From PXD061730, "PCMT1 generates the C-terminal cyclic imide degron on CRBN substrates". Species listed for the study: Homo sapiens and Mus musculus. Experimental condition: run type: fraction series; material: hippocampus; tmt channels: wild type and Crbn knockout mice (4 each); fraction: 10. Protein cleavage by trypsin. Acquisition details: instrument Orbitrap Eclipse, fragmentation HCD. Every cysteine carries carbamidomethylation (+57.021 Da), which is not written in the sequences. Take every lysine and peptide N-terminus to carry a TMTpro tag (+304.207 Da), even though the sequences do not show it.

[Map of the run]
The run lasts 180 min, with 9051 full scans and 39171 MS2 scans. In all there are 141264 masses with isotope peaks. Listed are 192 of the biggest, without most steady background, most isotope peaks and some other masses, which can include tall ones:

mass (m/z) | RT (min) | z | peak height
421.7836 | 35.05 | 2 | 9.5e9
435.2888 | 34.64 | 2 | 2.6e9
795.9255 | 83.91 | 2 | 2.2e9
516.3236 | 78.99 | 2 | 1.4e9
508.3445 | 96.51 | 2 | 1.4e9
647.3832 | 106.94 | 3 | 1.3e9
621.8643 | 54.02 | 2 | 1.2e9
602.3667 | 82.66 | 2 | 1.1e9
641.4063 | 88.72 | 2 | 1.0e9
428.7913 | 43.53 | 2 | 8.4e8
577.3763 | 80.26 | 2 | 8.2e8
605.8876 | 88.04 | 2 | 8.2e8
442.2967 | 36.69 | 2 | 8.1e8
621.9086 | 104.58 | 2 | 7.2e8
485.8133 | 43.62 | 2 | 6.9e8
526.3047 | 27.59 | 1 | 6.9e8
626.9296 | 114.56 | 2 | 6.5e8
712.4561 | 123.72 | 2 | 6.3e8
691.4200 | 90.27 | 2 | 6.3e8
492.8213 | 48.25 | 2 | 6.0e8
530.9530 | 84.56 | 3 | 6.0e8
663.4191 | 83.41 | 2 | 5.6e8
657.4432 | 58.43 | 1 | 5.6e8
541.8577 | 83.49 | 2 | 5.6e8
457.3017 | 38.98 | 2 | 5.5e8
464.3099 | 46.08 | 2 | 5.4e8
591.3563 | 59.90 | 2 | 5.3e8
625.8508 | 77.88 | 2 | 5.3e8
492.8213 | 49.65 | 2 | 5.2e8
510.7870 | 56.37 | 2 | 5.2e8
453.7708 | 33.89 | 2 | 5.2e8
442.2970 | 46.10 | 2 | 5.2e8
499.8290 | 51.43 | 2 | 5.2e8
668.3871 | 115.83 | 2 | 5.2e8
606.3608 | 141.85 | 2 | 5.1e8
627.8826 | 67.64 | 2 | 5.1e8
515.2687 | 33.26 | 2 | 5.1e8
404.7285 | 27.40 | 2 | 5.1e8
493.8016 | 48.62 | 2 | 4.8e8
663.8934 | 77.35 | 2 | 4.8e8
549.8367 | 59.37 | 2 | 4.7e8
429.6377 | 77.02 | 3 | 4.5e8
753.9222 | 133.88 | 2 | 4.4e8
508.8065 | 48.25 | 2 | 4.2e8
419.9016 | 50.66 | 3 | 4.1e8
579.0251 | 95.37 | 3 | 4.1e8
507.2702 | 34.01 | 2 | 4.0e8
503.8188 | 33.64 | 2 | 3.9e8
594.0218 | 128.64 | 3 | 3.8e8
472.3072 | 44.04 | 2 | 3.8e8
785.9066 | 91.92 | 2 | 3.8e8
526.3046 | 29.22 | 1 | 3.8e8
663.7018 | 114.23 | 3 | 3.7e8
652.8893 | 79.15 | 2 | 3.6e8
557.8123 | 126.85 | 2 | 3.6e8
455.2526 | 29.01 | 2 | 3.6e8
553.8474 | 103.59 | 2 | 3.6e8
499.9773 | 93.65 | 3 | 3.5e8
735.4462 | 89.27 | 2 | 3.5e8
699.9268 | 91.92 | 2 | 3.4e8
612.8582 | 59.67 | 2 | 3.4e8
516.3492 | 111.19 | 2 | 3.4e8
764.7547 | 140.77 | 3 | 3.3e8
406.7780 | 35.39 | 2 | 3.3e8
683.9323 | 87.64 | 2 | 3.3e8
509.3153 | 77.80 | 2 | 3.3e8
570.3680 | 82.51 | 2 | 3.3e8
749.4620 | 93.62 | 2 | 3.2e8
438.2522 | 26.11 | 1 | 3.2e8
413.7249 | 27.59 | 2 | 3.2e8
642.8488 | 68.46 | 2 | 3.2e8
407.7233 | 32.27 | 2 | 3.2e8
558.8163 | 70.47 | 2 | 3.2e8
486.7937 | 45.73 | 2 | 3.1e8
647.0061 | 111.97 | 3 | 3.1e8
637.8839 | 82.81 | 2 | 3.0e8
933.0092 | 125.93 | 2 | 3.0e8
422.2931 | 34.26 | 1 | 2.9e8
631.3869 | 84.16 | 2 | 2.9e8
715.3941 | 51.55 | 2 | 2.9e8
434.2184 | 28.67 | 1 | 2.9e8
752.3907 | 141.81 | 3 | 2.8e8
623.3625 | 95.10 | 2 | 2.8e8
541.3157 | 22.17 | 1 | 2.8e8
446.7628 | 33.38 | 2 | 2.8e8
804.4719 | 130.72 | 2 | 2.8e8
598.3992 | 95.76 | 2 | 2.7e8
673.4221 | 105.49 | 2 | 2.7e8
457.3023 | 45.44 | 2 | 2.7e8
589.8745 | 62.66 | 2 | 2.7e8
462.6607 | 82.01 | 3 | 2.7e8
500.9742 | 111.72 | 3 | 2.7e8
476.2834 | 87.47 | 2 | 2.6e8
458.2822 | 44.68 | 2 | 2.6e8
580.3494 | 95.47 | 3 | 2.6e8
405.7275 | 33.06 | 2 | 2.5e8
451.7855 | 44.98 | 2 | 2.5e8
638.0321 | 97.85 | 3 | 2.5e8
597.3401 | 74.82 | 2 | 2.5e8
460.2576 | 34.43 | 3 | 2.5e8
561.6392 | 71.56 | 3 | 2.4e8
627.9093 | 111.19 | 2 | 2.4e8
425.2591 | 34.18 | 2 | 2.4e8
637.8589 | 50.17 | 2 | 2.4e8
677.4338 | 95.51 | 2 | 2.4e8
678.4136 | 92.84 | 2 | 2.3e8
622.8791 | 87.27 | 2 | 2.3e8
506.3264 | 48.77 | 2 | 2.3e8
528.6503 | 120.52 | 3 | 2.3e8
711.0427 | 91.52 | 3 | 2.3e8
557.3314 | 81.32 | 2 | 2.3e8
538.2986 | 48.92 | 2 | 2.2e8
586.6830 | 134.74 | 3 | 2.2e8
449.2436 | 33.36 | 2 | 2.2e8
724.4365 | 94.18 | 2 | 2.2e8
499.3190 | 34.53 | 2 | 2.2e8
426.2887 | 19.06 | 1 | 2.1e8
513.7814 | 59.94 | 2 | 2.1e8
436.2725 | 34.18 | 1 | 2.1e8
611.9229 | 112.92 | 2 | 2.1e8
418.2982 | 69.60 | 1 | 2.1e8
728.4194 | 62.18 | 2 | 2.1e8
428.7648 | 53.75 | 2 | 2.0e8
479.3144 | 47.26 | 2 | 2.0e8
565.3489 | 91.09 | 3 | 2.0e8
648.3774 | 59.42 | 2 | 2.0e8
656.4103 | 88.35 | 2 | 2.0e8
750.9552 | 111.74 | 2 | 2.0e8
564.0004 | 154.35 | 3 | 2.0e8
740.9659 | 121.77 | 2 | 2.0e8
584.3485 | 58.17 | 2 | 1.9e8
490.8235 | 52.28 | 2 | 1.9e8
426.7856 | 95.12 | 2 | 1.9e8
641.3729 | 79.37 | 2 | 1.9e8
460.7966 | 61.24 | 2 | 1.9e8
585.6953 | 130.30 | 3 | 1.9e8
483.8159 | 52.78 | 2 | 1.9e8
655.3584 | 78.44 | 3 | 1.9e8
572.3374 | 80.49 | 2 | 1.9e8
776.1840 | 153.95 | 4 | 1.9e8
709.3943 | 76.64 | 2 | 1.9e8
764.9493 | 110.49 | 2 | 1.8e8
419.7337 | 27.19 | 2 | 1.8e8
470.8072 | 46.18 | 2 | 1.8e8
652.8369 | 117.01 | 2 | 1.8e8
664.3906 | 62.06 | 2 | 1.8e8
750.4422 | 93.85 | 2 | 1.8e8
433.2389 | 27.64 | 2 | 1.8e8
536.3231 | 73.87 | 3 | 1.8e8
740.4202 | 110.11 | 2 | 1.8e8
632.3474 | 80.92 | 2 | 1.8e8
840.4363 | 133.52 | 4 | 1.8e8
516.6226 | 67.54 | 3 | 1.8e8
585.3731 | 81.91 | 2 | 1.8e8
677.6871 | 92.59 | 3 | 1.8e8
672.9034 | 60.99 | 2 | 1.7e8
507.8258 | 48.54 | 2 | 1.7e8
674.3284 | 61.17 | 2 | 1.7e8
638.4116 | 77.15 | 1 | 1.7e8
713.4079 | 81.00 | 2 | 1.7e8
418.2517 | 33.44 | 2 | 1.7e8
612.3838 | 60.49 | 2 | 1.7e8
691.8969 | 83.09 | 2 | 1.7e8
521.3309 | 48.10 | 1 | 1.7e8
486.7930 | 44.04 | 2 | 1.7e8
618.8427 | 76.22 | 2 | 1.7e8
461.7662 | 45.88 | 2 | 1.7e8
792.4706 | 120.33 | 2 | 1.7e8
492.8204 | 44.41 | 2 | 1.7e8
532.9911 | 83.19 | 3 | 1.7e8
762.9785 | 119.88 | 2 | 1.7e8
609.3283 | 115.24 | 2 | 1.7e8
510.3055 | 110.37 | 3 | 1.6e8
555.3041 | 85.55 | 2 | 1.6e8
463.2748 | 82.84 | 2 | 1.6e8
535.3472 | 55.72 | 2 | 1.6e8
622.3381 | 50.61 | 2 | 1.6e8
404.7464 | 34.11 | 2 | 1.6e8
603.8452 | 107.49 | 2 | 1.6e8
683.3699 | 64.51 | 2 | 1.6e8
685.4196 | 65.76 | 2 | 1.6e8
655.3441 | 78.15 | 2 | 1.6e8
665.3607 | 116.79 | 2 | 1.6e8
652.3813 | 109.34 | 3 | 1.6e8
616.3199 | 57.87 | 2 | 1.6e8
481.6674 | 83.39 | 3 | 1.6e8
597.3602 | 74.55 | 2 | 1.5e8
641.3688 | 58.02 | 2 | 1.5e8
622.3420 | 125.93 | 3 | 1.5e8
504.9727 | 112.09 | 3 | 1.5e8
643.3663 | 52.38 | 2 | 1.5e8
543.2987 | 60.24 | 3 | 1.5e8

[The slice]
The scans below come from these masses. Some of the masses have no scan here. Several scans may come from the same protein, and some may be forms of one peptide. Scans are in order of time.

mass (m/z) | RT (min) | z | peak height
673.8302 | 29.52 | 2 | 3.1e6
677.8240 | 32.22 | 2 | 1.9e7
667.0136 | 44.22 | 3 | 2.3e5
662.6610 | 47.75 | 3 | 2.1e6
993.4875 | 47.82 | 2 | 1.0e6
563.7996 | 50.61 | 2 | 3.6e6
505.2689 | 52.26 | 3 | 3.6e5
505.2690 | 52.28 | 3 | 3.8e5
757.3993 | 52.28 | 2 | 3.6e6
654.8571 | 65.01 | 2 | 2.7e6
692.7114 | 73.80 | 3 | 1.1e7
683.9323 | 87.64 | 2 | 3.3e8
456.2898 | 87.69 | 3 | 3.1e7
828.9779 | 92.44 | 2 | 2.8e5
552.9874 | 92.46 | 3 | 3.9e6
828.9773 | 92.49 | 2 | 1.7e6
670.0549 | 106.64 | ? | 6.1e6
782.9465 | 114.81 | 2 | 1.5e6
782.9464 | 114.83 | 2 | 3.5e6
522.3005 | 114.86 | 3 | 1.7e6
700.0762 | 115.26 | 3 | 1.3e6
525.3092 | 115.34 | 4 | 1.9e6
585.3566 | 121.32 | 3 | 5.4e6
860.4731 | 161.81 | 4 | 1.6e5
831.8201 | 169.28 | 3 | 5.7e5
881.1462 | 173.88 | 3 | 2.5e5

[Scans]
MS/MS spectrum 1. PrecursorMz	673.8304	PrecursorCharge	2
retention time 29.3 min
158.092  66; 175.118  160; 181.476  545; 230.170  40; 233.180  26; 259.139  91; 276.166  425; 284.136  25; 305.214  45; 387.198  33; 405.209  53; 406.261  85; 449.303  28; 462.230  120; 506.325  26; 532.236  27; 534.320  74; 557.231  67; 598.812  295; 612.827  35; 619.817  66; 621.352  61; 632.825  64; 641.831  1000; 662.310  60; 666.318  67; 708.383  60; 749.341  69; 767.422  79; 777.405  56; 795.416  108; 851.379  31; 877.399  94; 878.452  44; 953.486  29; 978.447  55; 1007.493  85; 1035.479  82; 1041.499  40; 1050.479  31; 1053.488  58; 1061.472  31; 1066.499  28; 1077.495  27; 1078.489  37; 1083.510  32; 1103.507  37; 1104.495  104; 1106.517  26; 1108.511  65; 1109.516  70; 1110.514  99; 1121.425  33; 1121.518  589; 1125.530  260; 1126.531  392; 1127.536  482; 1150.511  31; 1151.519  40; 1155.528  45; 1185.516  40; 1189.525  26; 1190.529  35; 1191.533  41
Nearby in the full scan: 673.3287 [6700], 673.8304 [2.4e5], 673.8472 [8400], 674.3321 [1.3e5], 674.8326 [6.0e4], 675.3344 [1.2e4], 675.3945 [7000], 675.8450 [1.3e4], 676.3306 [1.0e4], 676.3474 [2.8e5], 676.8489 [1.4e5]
Fragment ions: 641.831 precursor-CH4SO 2+, 276.166 y2, 175.118 y1, 795.416 b5, 877.399 y8-CH4SO, 259.139 y2-NH3, 1007.493 b7-CH4SO, 406.261 b1, 767.422 a5, 534.320 b2, 749.341 y7-CH4SO, 158.092 y1-NH3, 621.352 b3, 708.383 b4, 662.310 y6-CH4SO, 1053.488 b7-H2O, 777.405 b5-H2O, 405.209 y3, 305.214 intact tag, 878.452 b6-CH4SO, 387.198 y3-H2O, 506.325 a2
Top hit: TQSSSM[+15.9949]ETR
Estimated probability: 0.99

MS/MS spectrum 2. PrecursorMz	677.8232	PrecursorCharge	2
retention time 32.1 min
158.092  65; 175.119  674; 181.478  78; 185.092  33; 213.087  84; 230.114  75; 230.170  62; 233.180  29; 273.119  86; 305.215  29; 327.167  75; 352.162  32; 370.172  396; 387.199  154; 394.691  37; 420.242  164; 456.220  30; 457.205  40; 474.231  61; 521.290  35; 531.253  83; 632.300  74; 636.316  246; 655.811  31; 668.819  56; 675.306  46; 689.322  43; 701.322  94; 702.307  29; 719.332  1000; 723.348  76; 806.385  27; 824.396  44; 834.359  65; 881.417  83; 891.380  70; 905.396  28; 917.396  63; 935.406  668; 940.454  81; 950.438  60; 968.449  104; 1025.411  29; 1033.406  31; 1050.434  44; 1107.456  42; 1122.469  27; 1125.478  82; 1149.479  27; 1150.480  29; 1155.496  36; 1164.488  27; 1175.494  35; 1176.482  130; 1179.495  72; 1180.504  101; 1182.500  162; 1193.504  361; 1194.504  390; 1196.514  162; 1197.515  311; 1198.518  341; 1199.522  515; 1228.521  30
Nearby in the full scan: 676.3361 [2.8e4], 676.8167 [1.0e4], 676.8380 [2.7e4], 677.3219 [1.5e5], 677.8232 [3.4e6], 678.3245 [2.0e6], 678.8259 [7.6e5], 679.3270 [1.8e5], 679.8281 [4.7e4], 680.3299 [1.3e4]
Fragment ions: 719.332 y7, 175.119 y1, 935.406 y9, 370.172 y3-NH3, 636.316 b3, 420.242 b1, 387.199 y3, 968.449 b7, 701.322 y7-H2O, 273.119 y2-NH3, 213.087 int(PD), 881.417 b6, 531.253 y5, 940.454 a7, 723.348 b4, 632.300 y6, 158.092 y1-NH3, 834.359 y8, 917.396 y9-H2O, 474.231 y4, 950.438 b7-H2O, 668.819 precursor-H2O 2+, 824.396 b5, 457.205 y4-NH3, 521.290 b2, 185.092 int(SP), 456.220 y4-H2O, 305.215 intact tag, 702.307 y7-NH3, 806.385 b5-H2O
Top hit: DTDSTGSPDR
Estimated probability: 0.99

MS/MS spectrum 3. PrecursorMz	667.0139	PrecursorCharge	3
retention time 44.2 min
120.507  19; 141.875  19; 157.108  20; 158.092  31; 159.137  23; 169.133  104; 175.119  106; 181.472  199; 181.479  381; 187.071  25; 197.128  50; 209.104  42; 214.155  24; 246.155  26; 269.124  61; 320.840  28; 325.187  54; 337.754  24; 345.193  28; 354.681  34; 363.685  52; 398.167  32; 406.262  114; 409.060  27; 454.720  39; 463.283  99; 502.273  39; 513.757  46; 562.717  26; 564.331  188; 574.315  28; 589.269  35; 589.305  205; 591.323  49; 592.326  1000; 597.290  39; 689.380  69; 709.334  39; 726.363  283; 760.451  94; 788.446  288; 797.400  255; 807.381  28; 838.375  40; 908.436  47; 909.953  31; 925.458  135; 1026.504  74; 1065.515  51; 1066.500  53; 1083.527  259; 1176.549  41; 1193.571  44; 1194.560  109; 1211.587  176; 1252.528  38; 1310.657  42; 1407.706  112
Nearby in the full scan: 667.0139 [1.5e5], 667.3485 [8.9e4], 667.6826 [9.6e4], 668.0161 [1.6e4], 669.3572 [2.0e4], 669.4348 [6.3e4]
Fragment ions: 592.326 b3, 788.446 b5, 726.363 y6, 1083.527 y10, 797.400 y7, 589.305 y5, 564.331 a3, 1211.587 y11, 925.458 y8, 406.262 b1, 1407.706 y13, 1194.560 y11-NH3, 175.119 y1, 169.133 int(PV-CO), 463.283 b2, 760.451 a5, 1026.504 y9, 689.380 b4, 325.187 int(PVQ), 1066.500 y10-NH3, 363.685 y6 2+, 1065.515 y10-H2O, 197.128 int(PV), 908.436 y8-NH3, 513.757 y9 2+, 1193.571 y11-H2O, 1310.657 y12, 209.104 int(AH), 709.334 y6-NH3, 454.720 y8-NH3 2+, 502.273 y4, 597.290 y11-H2O 2+, 354.681 y6-H2O 2+, 158.092 y1-NH3, 574.315 b3-H2O, 246.155 y2, 187.071 int(GE), 157.108 y1-H2O
Top hit: TGEPVQGTQAHSQQAR
Estimated probability: 0.99

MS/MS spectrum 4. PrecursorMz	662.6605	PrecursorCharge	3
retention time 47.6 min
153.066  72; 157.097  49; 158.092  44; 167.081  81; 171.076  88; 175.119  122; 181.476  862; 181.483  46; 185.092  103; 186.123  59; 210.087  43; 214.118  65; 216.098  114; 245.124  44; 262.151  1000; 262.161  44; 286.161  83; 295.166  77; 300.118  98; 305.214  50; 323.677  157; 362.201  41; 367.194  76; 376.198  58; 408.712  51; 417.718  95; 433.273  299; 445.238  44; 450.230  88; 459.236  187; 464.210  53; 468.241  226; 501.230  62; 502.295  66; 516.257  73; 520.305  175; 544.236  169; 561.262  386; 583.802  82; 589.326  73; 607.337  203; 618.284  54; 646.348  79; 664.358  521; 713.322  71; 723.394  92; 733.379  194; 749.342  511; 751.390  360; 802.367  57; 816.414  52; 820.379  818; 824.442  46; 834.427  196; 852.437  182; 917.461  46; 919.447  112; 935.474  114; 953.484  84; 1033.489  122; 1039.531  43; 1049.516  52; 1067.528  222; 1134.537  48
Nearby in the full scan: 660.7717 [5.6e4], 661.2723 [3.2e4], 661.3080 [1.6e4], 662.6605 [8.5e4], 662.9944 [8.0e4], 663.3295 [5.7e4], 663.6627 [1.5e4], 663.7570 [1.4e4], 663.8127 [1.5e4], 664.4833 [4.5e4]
Fragment ions: 262.151 y2, 820.379 y8, 664.358 b4, 749.342 y7, 561.262 y5, 751.390 b5, 433.273 b1, 1067.528 b8, 607.337 b3, 834.427 b6-H2O, 733.379 b5-H2O, 852.437 b6, 520.305 b2, 544.236 y5-NH3, 1033.489 y10, 175.119 y1, 216.098 int(TN), 935.474 b7-H2O, 919.447 y9, 185.092 int(PS), 300.118 int(PSD), 723.394 a5, 953.484 b7, 167.081 int(PS-H2O), 646.348 b4-H2O, 589.326 b3-H2O, 502.295 b2-H2O, 214.118 int(NV), 186.123 int(NV-CO), 802.367 y8-H2O, 464.210 y4, 1049.516 b8-H2O, 305.214 intact tag, 157.097 int(PS-CO), 1134.537 y11, 824.442 a6, 158.092 y1-NH3, 245.124 y2-NH3, 1039.531 a8
Top hit: QSSGSTTNVASTPSDSR
Estimated probability: 0.99

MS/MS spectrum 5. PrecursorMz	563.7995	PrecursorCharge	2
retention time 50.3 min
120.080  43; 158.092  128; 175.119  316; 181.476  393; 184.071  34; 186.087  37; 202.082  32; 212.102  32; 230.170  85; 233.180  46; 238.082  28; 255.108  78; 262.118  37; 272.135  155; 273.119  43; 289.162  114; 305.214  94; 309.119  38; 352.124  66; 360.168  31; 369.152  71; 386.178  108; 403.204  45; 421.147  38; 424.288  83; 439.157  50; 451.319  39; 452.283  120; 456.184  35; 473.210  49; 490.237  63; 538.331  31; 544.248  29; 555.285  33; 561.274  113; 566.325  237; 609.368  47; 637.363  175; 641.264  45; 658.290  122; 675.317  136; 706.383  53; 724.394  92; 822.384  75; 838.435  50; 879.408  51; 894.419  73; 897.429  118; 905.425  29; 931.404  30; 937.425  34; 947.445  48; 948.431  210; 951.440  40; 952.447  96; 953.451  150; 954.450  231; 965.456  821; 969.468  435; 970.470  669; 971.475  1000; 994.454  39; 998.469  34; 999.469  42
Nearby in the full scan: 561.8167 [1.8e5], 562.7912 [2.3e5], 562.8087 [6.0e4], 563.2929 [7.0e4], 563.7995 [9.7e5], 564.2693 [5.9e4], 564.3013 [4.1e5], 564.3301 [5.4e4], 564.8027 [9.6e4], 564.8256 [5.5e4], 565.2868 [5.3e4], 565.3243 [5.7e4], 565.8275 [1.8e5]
Fragment ions: 175.119 y1, 566.325 b2, 637.363 b3, 272.135 y2-NH3, 675.317 y6, 158.092 y1-NH3, 658.290 y6-NH3, 452.283 b1, 289.162 y2, 561.274 y5, 386.178 y3-NH3, 305.214 intact tag, 724.394 b4, 424.288 a1, 255.108 int(NAS-H2O), 490.237 y4, 706.383 b4-H2O, 838.435 b5, 473.210 y4-NH3, 609.368 a3, 403.204 y3, 120.080 immonium F, 273.119 int(NAS), 555.285 precursor-NH3 2+, 538.331 a2, 544.248 y5-NH3
Top hit: FNASNNR
Estimated probability: 0.99

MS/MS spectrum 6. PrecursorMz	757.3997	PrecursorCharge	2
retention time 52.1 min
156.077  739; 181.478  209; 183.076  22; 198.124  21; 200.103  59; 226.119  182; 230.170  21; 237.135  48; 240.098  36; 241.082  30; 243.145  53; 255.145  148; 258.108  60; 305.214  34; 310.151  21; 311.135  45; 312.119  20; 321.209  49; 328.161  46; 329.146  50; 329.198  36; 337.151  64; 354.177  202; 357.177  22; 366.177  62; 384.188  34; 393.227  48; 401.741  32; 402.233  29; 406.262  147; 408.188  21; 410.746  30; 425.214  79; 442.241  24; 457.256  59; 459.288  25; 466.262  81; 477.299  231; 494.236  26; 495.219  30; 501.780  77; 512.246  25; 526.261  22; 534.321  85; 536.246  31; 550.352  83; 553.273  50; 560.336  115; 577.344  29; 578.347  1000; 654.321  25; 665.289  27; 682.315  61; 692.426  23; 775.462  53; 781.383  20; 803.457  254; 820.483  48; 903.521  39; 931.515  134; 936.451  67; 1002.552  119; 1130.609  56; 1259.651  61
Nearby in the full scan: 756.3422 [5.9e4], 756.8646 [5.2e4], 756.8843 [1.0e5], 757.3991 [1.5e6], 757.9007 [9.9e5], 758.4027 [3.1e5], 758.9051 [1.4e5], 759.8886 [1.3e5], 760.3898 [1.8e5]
Fragment ions: 578.347 b3, 156.077 y1, 803.457 b5, 477.299 b2, 354.177 int(PQQ), 226.119 int(PQ), 255.145 y2, 406.262 b1, 931.515 b6, 1002.552 b7, 560.336 b3-H2O, 550.352 a3, 425.214 int(PQQA), 936.451 y8, 366.177 y3-H2O, 682.315 int(PQQAQE), 1259.651 b9, 258.108 int(QE), 200.103 int(QA), 1130.609 b8, 775.462 a5, 553.273 int(PQQAQ), 329.146 int(AQE), 237.135 y2-H2O, 328.161 int(QQA), 311.135 int(AQE-H2O), 903.521 a6, 240.098 int(QE-H2O), 384.188 y3, 305.214 intact tag, 495.219 y4-NH3, 494.236 y4-H2O, 459.288 b2-H2O, 512.246 y4, 357.177 int(QEV), 198.124 int(PQ-CO)
Top hit: TATPQQAQEVH
Estimated probability: 0.99

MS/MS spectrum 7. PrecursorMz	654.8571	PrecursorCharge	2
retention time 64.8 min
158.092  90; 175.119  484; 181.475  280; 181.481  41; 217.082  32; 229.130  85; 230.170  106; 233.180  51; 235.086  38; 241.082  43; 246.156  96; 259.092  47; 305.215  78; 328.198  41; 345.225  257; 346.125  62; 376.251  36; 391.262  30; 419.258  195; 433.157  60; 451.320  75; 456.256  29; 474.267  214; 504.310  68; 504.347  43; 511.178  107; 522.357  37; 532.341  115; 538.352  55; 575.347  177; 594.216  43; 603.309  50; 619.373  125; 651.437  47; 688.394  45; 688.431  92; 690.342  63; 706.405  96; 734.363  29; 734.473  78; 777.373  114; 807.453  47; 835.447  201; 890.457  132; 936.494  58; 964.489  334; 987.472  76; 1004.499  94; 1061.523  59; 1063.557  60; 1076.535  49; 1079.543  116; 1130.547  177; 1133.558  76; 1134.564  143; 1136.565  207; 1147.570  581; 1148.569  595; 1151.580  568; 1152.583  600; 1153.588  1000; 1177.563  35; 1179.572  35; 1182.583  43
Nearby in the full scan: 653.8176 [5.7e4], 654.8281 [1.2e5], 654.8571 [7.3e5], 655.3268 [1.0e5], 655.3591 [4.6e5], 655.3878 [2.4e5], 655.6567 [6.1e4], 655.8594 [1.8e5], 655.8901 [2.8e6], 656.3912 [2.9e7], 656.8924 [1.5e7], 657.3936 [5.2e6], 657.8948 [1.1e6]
Fragment ions: 175.119 y1, 964.489 b6, 345.225 y3, 474.267 y4, 835.447 b5, 419.258 b1, 890.457 y8, 619.373 b3, 532.341 b2, 777.373 y7, 706.405 b4, 246.156 y2, 158.092 y1-NH3, 229.130 y2-NH3, 305.215 intact tag, 690.342 y6, 346.125 int(SEE), 1063.557 b7, 433.157 int(SSEE), 936.494 a6, 603.309 y5, 807.453 a5, 688.394 b4-H2O, 504.347 a2, 328.198 y3-NH3, 391.262 a1, 456.256 y4-H2O
Top hit: NLSSEEVAR
Estimated probability: 0.99

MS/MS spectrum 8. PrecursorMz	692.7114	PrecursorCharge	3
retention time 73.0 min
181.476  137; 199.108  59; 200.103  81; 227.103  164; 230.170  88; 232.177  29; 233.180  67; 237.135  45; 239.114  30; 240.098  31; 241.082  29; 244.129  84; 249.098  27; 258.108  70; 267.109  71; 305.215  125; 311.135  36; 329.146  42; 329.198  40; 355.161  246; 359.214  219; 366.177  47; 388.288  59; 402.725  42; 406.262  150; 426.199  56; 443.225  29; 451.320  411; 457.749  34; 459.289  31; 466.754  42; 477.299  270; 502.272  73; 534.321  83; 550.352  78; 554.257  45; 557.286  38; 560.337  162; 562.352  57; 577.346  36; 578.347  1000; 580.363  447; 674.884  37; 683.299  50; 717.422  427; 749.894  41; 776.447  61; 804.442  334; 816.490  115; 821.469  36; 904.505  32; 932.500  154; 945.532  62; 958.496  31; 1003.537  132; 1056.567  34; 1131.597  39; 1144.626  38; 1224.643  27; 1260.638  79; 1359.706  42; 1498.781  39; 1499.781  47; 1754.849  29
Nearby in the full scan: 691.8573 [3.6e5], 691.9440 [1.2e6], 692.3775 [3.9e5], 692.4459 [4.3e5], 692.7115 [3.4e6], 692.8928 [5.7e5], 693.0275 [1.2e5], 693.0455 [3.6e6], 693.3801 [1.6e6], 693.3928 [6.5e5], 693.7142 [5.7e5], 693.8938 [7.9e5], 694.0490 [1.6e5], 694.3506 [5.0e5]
Relative to scan 6, the neutral mass is about 562.33 Da heavier. Recurring here: that scan's b1, b2 and b3. Shifted by that mass: scan 6's y8 to 1498.781 (y10 here).
Fragment ions: 578.347 b3, 580.363 y2, 717.422 y3, 451.320 y1, 804.442 b5, 477.299 b2, 355.161 int(PQ[+0.9840]Q), 359.214 y3 2+, 227.103 int(PQ[+0.9840]), 560.337 b3-H2O, 932.500 b6, 406.262 b1, 1003.537 b7, 305.215 intact tag, 816.490 y4, 200.103 int(QA), 1260.638 b9, 550.352 a3, 267.109 int(HE), 258.108 int(Q[+0.9840]Q), 945.532 y5, 776.447 a5, 199.108 int(TP), 562.352 y2-H2O, 426.199 int(PQ[+0.9840]QA), 683.299 int(PQ[+0.9840]QAQE), 1499.781 y10 13C, 366.177 int(EVH), 237.135 int(VH), 554.257 int(PQ[+0.9840]QAQ), 1359.706 b10, 329.146 int(Q[+0.9840]QA), 749.894 y10 2+, 1131.597 b8, 1498.781 y10, 1144.626 y7, 1056.567 y6-NH3, 904.505 a6, 459.289 b2-H2O, 239.114 int(HE-CO), 249.098 int(HE-H2O)
Top hit: TATPQ[+0.9840]QAQEVHEK
Estimated probability: 0.95

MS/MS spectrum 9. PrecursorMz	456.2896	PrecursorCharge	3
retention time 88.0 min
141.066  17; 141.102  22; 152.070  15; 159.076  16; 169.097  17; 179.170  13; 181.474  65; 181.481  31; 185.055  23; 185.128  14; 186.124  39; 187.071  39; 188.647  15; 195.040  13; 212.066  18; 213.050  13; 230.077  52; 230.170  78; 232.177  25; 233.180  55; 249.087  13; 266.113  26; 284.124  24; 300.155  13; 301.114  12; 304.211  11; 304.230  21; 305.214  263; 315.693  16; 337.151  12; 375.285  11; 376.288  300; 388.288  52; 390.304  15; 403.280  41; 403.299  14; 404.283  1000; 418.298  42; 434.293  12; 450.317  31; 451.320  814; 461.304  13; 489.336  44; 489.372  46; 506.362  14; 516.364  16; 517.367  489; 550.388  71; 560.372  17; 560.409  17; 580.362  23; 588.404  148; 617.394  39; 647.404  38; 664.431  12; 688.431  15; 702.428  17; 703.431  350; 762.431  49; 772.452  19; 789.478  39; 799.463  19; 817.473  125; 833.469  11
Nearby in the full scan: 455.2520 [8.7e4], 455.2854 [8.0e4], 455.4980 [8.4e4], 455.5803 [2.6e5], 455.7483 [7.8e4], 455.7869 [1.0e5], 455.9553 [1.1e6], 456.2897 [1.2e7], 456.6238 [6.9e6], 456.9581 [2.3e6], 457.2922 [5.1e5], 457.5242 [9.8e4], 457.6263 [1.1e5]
Fragment ions: 404.283 b1, 451.320 y1, 517.367 b2, 703.431 b4, 376.288 a1, 305.214 intact tag, 588.404 b3, 817.473 b5, 550.388 y2, 230.077 int(DN), 762.431 y4-NH3, 489.372 a2, 187.071 int(AD), 789.478 a5, 647.404 y3-NH3, 799.463 b5-H2O, 560.409 a3, 159.076 int(AD-CO), 185.128 int(IA), 300.155 int(IAD), 301.114 int(ADN), 434.293 y1-NH3, 664.431 y3, 833.469 y5-NH3
Top hit: VIADNVK
Estimated probability: 0.99

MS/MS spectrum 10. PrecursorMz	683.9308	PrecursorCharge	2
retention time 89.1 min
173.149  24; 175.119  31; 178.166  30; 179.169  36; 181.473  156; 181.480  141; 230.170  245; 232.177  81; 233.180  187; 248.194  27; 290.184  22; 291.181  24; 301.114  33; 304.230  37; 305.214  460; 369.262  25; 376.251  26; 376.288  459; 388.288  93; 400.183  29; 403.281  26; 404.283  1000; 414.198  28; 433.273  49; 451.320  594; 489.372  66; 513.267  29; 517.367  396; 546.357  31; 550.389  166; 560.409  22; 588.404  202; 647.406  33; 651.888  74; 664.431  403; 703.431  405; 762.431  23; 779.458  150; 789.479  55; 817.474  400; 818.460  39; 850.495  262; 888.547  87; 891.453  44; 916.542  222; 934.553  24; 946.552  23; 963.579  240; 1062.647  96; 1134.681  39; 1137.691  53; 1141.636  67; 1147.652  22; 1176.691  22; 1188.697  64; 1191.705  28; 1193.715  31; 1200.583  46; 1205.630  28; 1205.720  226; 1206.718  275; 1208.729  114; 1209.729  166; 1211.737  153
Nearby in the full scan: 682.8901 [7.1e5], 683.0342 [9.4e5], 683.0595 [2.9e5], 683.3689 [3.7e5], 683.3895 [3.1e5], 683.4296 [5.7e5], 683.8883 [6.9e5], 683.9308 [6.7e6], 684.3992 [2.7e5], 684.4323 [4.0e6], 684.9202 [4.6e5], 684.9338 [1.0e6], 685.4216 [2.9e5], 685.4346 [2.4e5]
The same neutral mass as scan 9, at another charge. Recurring here: that scan's b1, b2, b3, b4, b5, y1, y2 and y3.
Fragment ions: 404.283 b1, 451.320 y1, 305.214 intact tag, 376.288 a1, 703.431 b4, 664.431 y3, 817.474 b5, 517.367 b2, 850.495 y5, 963.579 y6, 916.542 b6, 588.404 b3, 550.389 y2, 779.458 y4, 888.547 a6, 489.372 a2, 789.479 a5, 301.114 int(ADN), 647.406 y3-NH3, 400.183 int(ADNV), 414.198 int(IADN), 762.431 y4-NH3, 946.552 y6-NH3, 560.409 a3
Top hit: VIADNVK
Estimated probability: 0.99

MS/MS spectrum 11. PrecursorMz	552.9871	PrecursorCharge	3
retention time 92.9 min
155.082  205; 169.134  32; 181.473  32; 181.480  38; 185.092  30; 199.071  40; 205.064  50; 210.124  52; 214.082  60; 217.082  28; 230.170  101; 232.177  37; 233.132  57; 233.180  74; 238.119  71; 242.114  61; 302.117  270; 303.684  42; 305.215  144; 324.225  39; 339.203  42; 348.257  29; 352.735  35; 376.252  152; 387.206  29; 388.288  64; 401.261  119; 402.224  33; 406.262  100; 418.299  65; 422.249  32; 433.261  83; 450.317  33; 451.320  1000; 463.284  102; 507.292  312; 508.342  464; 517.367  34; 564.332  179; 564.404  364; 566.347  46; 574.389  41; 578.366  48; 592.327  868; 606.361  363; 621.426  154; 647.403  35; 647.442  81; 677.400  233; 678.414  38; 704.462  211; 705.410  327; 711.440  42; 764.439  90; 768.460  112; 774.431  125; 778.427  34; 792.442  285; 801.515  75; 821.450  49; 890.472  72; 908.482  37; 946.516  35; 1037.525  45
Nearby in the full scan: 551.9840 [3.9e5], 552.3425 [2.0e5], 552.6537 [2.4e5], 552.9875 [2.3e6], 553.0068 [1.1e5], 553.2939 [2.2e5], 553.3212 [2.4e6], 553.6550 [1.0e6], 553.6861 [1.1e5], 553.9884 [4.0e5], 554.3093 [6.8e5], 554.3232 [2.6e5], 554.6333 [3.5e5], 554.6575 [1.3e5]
Fragment ions: 451.320 y1, 592.327 b3, 564.404 y2, 705.410 b4, 792.442 b5, 302.117 int(PGM[+15.9949]), 704.462 y4-CH4SO, 155.082 int(PG), 564.332 a3, 305.215 intact tag, 774.431 b5-H2O, 401.261 y5-CH4SO 2+, 768.460 y4, 463.284 b2, 406.262 b1, 433.261 y5 2+, 647.442 y3-CH4SO, 801.515 y5-CH4SO, 242.114 int(SPG), 205.064 int(GM[+15.9949]), 711.440 y3, 946.516 b7, 185.092 int(SP)
Top hit: TGEISPGM[+15.9949]IK
Estimated probability: 0.99

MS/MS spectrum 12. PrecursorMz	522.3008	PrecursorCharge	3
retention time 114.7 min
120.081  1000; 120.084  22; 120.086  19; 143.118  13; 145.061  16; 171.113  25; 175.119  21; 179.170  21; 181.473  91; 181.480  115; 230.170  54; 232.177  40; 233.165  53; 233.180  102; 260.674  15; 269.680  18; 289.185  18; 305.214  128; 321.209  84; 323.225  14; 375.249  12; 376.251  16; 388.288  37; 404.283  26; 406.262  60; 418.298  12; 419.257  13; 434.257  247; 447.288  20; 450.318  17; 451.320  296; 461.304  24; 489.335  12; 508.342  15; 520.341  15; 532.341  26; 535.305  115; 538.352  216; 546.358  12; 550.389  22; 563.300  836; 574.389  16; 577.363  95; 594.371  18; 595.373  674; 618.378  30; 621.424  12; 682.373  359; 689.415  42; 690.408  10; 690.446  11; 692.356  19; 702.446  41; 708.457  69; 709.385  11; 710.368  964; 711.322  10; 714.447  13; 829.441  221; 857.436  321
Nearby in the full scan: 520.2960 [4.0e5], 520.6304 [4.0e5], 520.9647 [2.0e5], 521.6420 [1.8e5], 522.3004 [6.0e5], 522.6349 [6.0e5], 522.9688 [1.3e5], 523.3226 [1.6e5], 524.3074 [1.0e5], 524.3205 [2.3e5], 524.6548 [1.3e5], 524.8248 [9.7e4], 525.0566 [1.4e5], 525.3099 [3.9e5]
Fragment ions: 120.081 immonium F, 710.368 b3, 563.300 b2, 595.373 y3, 682.373 a3, 857.436 b4, 451.320 y1, 434.257 b1, 829.441 a4, 538.352 y2, 305.214 intact tag, 535.305 a2, 577.363 y3-H2O, 708.457 y4, 406.262 a1, 171.113 int(IG), 692.356 b3-H2O, 289.185 y3-H2O 2+, 269.680 y2 2+, 145.061 int(GS), 260.674 y2-H2O 2+, 520.341 y2-H2O, 419.257 y5-H2O 2+, 143.118 int(IG-CO), 690.446 y4-H2O
Top hit: EEFFIGSK
Estimated probability: 0.99

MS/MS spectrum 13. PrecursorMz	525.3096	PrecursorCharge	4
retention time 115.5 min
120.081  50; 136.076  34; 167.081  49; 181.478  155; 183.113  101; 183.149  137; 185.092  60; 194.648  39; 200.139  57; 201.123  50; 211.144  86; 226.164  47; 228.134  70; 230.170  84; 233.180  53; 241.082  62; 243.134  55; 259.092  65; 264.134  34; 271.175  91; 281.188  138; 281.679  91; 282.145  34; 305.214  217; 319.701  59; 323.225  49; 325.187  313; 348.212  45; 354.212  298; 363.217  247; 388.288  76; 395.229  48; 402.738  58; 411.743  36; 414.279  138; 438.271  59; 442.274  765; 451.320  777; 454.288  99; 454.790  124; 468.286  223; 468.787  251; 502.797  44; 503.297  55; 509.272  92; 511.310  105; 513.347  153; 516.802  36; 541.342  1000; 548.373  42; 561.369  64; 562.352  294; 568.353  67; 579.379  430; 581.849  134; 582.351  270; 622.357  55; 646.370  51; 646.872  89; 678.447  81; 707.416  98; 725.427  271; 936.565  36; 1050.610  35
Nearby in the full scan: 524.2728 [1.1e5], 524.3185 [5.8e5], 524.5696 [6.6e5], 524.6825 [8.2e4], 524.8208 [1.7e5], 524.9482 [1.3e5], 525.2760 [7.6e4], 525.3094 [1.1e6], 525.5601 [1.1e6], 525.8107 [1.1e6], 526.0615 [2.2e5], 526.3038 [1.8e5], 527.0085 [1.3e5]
Fragment ions: 541.342 b2, 451.320 y1, 442.274 b1, 579.379 y2, 325.187 int(PLN), 354.212 b4-H2O 2+, 562.352 y2-NH3, 725.427 b4, 468.787 b6 2+ 13C, 363.217 b4 2+, 468.286 b6 2+, 305.214 intact tag, 513.347 a2, 414.279 a1, 183.149 int(PL-CO), 581.849 b8 2+, 707.416 b4-H2O, 509.272 int(PSPLN), 281.679 y2-NH3 2+, 271.175 b2 2+, 211.144 int(PL), 678.447 y3, 228.134 int(LN), 259.092 int(EE), 561.369 y2-H2O, 241.082 int(EE-H2O), 185.092 int(PS), 438.271 int(PLNL), 319.701 b3 2+, 402.738 b5-H2O 2+, 200.139 int(LN-CO), 243.134 int(LE), 622.357 int(PSPLNL), 646.370 b9 2+, 167.081 int(PS-H2O), 395.229 int(PSPL), 226.164 y1 2+, 411.743 b5 2+, 282.145 int(PSP), 264.134 int(PSP-H2O)
Top hit: HVPSPLNLEEVQK
Estimated probability: 0.99

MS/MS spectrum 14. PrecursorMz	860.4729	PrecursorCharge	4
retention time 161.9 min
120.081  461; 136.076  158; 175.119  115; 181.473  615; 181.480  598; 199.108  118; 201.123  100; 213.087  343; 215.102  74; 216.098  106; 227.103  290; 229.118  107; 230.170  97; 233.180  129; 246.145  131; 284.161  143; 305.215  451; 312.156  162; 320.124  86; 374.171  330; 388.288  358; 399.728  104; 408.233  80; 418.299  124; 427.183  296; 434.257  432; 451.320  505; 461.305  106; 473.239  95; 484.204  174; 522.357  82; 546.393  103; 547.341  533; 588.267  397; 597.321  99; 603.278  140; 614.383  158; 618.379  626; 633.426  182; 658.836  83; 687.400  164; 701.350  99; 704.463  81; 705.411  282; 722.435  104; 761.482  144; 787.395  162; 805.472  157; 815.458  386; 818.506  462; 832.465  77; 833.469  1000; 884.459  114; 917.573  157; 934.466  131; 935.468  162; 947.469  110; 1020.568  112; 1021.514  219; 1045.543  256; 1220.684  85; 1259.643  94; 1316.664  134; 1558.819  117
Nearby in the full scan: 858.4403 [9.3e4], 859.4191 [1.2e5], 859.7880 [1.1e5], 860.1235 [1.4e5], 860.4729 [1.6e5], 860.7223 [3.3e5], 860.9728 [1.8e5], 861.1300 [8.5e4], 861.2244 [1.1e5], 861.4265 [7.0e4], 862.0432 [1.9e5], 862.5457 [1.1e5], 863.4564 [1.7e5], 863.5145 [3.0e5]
Fragment ions: 833.469 b5, 618.379 b3, 547.341 b2, 120.081 immonium F, 305.215 intact tag, 434.257 b1, 588.267 int(PEFVD), 815.458 b5-H2O, 374.171 int(PEF), 427.183 int(PDVD), 705.411 b4, 1045.543 b7, 633.426 int(SLK), 484.204 int(PDVDG), 687.400 b4-H2O, 312.156 int(PDV), 805.472 a5, 1316.664 b10, 246.145 y2, 1558.819 b12-H2O, 229.118 y2-NH3, 216.098 int(GAS), 701.350 int(PEFVDI), 473.239 int(PEFV), 1259.643 b9, 320.124 int(DGF), 704.463 int(ASLK)
Top hit: ELASQPDVDGFLVGGASLKPEFVDIIN
Estimated probability: 0.90

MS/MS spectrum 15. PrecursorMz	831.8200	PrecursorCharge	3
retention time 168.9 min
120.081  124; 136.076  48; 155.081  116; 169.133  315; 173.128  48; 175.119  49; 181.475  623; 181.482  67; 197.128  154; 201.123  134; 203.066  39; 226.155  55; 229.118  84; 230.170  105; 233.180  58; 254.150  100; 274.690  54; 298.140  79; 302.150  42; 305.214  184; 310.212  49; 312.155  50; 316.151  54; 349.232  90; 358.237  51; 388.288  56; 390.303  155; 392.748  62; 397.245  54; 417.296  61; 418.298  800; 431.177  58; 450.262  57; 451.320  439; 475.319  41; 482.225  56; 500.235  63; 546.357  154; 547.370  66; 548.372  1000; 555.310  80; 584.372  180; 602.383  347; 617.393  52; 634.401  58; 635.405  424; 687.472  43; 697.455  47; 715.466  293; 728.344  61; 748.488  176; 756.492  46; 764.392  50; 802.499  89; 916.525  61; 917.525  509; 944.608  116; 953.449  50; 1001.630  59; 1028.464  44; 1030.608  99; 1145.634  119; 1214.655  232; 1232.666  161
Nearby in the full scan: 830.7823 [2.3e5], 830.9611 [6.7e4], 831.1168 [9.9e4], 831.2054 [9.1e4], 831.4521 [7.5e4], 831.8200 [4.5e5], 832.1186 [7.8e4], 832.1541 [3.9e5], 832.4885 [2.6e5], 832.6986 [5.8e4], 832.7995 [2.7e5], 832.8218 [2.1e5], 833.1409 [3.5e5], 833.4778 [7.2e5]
Fragment ions: 548.372 y2, 418.298 b1, 917.525 b6, 451.320 y1, 635.405 y3, 602.383 b3, 169.133 int(PV-CO), 715.466 b4, 1214.655 b9-H2O, 305.214 intact tag, 584.372 b3-H2O, 748.488 y4, 1232.666 b9, 390.303 a1, 197.128 int(PV), 201.123 int(SI), 120.081 immonium F, 1145.634 b8, 944.608 y6, 155.081 int(GP), 254.150 int(GPV), 1030.608 b7, 802.499 b5, 229.118 int(DL), 298.140 int(ISD-H2O), 500.235 int(PSISD), 1001.630 y7, 431.177 int(SDLD), 274.690 y2 2+, 316.151 int(ISD), 397.245 int(PVLS), 617.393 y3-H2O, 310.212 int(PVL), 173.128 int(SI-CO), 697.455 b4-H2O, 687.472 a4, 302.150 int(FGP), 203.066 int(SD)
Top hit: LPSISDLDSIFGPVLSPK
Estimated probability: 0.99

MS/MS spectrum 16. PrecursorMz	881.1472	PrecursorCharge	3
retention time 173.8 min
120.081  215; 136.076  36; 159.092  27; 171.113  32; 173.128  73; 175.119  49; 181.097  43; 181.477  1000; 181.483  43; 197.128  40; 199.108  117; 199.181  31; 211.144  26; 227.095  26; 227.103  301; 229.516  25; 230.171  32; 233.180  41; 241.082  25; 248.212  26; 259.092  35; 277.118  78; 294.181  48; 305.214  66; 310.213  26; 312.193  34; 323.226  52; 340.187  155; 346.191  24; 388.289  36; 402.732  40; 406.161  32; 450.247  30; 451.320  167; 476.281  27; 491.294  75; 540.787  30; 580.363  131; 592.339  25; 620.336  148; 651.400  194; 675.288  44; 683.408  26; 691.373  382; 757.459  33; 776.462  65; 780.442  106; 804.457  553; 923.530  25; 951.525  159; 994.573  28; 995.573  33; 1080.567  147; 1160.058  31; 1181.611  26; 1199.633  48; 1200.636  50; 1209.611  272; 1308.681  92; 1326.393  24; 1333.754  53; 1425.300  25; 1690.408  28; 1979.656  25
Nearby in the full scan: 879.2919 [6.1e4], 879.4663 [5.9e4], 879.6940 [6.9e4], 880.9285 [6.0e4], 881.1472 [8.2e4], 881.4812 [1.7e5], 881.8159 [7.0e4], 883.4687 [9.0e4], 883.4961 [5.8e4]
Fragment ions: 804.457 b4, 691.373 b3, 227.103 int(PE), 1209.611 b7, 120.081 immonium F, 651.400 y3, 451.320 y1, 951.525 b5, 340.187 int(PEL), 620.336 b2, 1080.567 b6, 580.363 y2, 199.108 int(PE-CO), 780.442 y4, 1308.681 b8, 277.118 int(FE), 491.294 b1, 305.214 intact tag, 776.462 a4, 1333.754 y9, 197.128 int(VP), 259.092 int(EE), 995.573 y6 13C, 406.161 int(FEE), 994.573 y6, 159.092 immonium W, 1181.611 a7, 923.530 a5, 241.082 int(EE-H2O), 592.339 a2
Top hit: WEALFEEVPELLTEAEK
Estimated probability: 0.99

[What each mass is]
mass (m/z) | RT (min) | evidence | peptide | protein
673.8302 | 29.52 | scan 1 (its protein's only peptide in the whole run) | TQSSSM[+15.9949]ETR | Elmo2 (rests on one peptide)
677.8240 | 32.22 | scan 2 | DTDSTGSPDR | Sgip1
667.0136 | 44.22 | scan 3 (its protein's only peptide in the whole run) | TGEPVQGTQAHSQQAR | Tacc2 (rests on one peptide)
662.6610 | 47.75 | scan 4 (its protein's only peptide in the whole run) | QSSGSTTNVASTPSDSR | Clasp1 (rests on one peptide)
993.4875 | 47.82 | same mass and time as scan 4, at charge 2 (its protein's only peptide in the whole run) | QSSGSTTNVASTPSDSR | Clasp1 (rests on one peptide)
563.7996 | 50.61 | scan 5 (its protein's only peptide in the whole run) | FNASNNR | Ppp2r5c (rests on one peptide)
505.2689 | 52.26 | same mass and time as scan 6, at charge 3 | TATPQQAQEVH | Tpi1
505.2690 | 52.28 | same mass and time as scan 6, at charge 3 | TATPQQAQEVH | Tpi1
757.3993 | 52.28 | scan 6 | TATPQQAQEVH | Tpi1
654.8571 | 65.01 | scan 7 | NLSSEEVAR | Sgip1
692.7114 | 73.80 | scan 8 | TATPQ[+0.9840]QAQEVHEK | Tpi1
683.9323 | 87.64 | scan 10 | VIADNVK | Tpi1
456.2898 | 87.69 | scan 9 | VIADNVK | Tpi1
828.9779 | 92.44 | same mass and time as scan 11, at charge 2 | TGEISPGM[+15.9949]IK | Tpi1
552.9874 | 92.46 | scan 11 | TGEISPGM[+15.9949]IK | Tpi1
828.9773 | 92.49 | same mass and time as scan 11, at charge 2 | TGEISPGM[+15.9949]IK | Tpi1
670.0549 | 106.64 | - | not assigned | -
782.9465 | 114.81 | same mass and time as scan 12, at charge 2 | EEFFIGSK | Cp
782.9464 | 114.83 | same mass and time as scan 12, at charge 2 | EEFFIGSK | Cp
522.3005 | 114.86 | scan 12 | EEFFIGSK | Cp
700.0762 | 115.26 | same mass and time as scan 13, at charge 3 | HVPSPLNLEEVQK | Sgip1
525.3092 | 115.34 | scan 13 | HVPSPLNLEEVQK | Sgip1
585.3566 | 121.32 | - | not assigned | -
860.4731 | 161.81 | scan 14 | ELASQPDVDGFLVGGASLKPEFVDIIN | Tpi1
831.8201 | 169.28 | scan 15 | LPSISDLDSIFGPVLSPK | Sgip1
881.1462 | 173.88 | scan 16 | WEALFEEVPELLTEAEK | Atic

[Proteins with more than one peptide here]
- Scans 2, 7, 13 and 15: 4 peptides of SH3-containing GRB2-like protein 3-interacting protein 1 (Sgip1, Q8VD37). These scans cover residues 21-30, 167-175, 285-302 and 368-380 of its 806 residues.
- Scans 6, 8, 9, 10, 11 and 14: 5 peptides of Triosephosphate isomerase (Tpi1, P17751). These scans cover residues 76-85, 150-156, 176-188 and 220-246 of its 249 residues.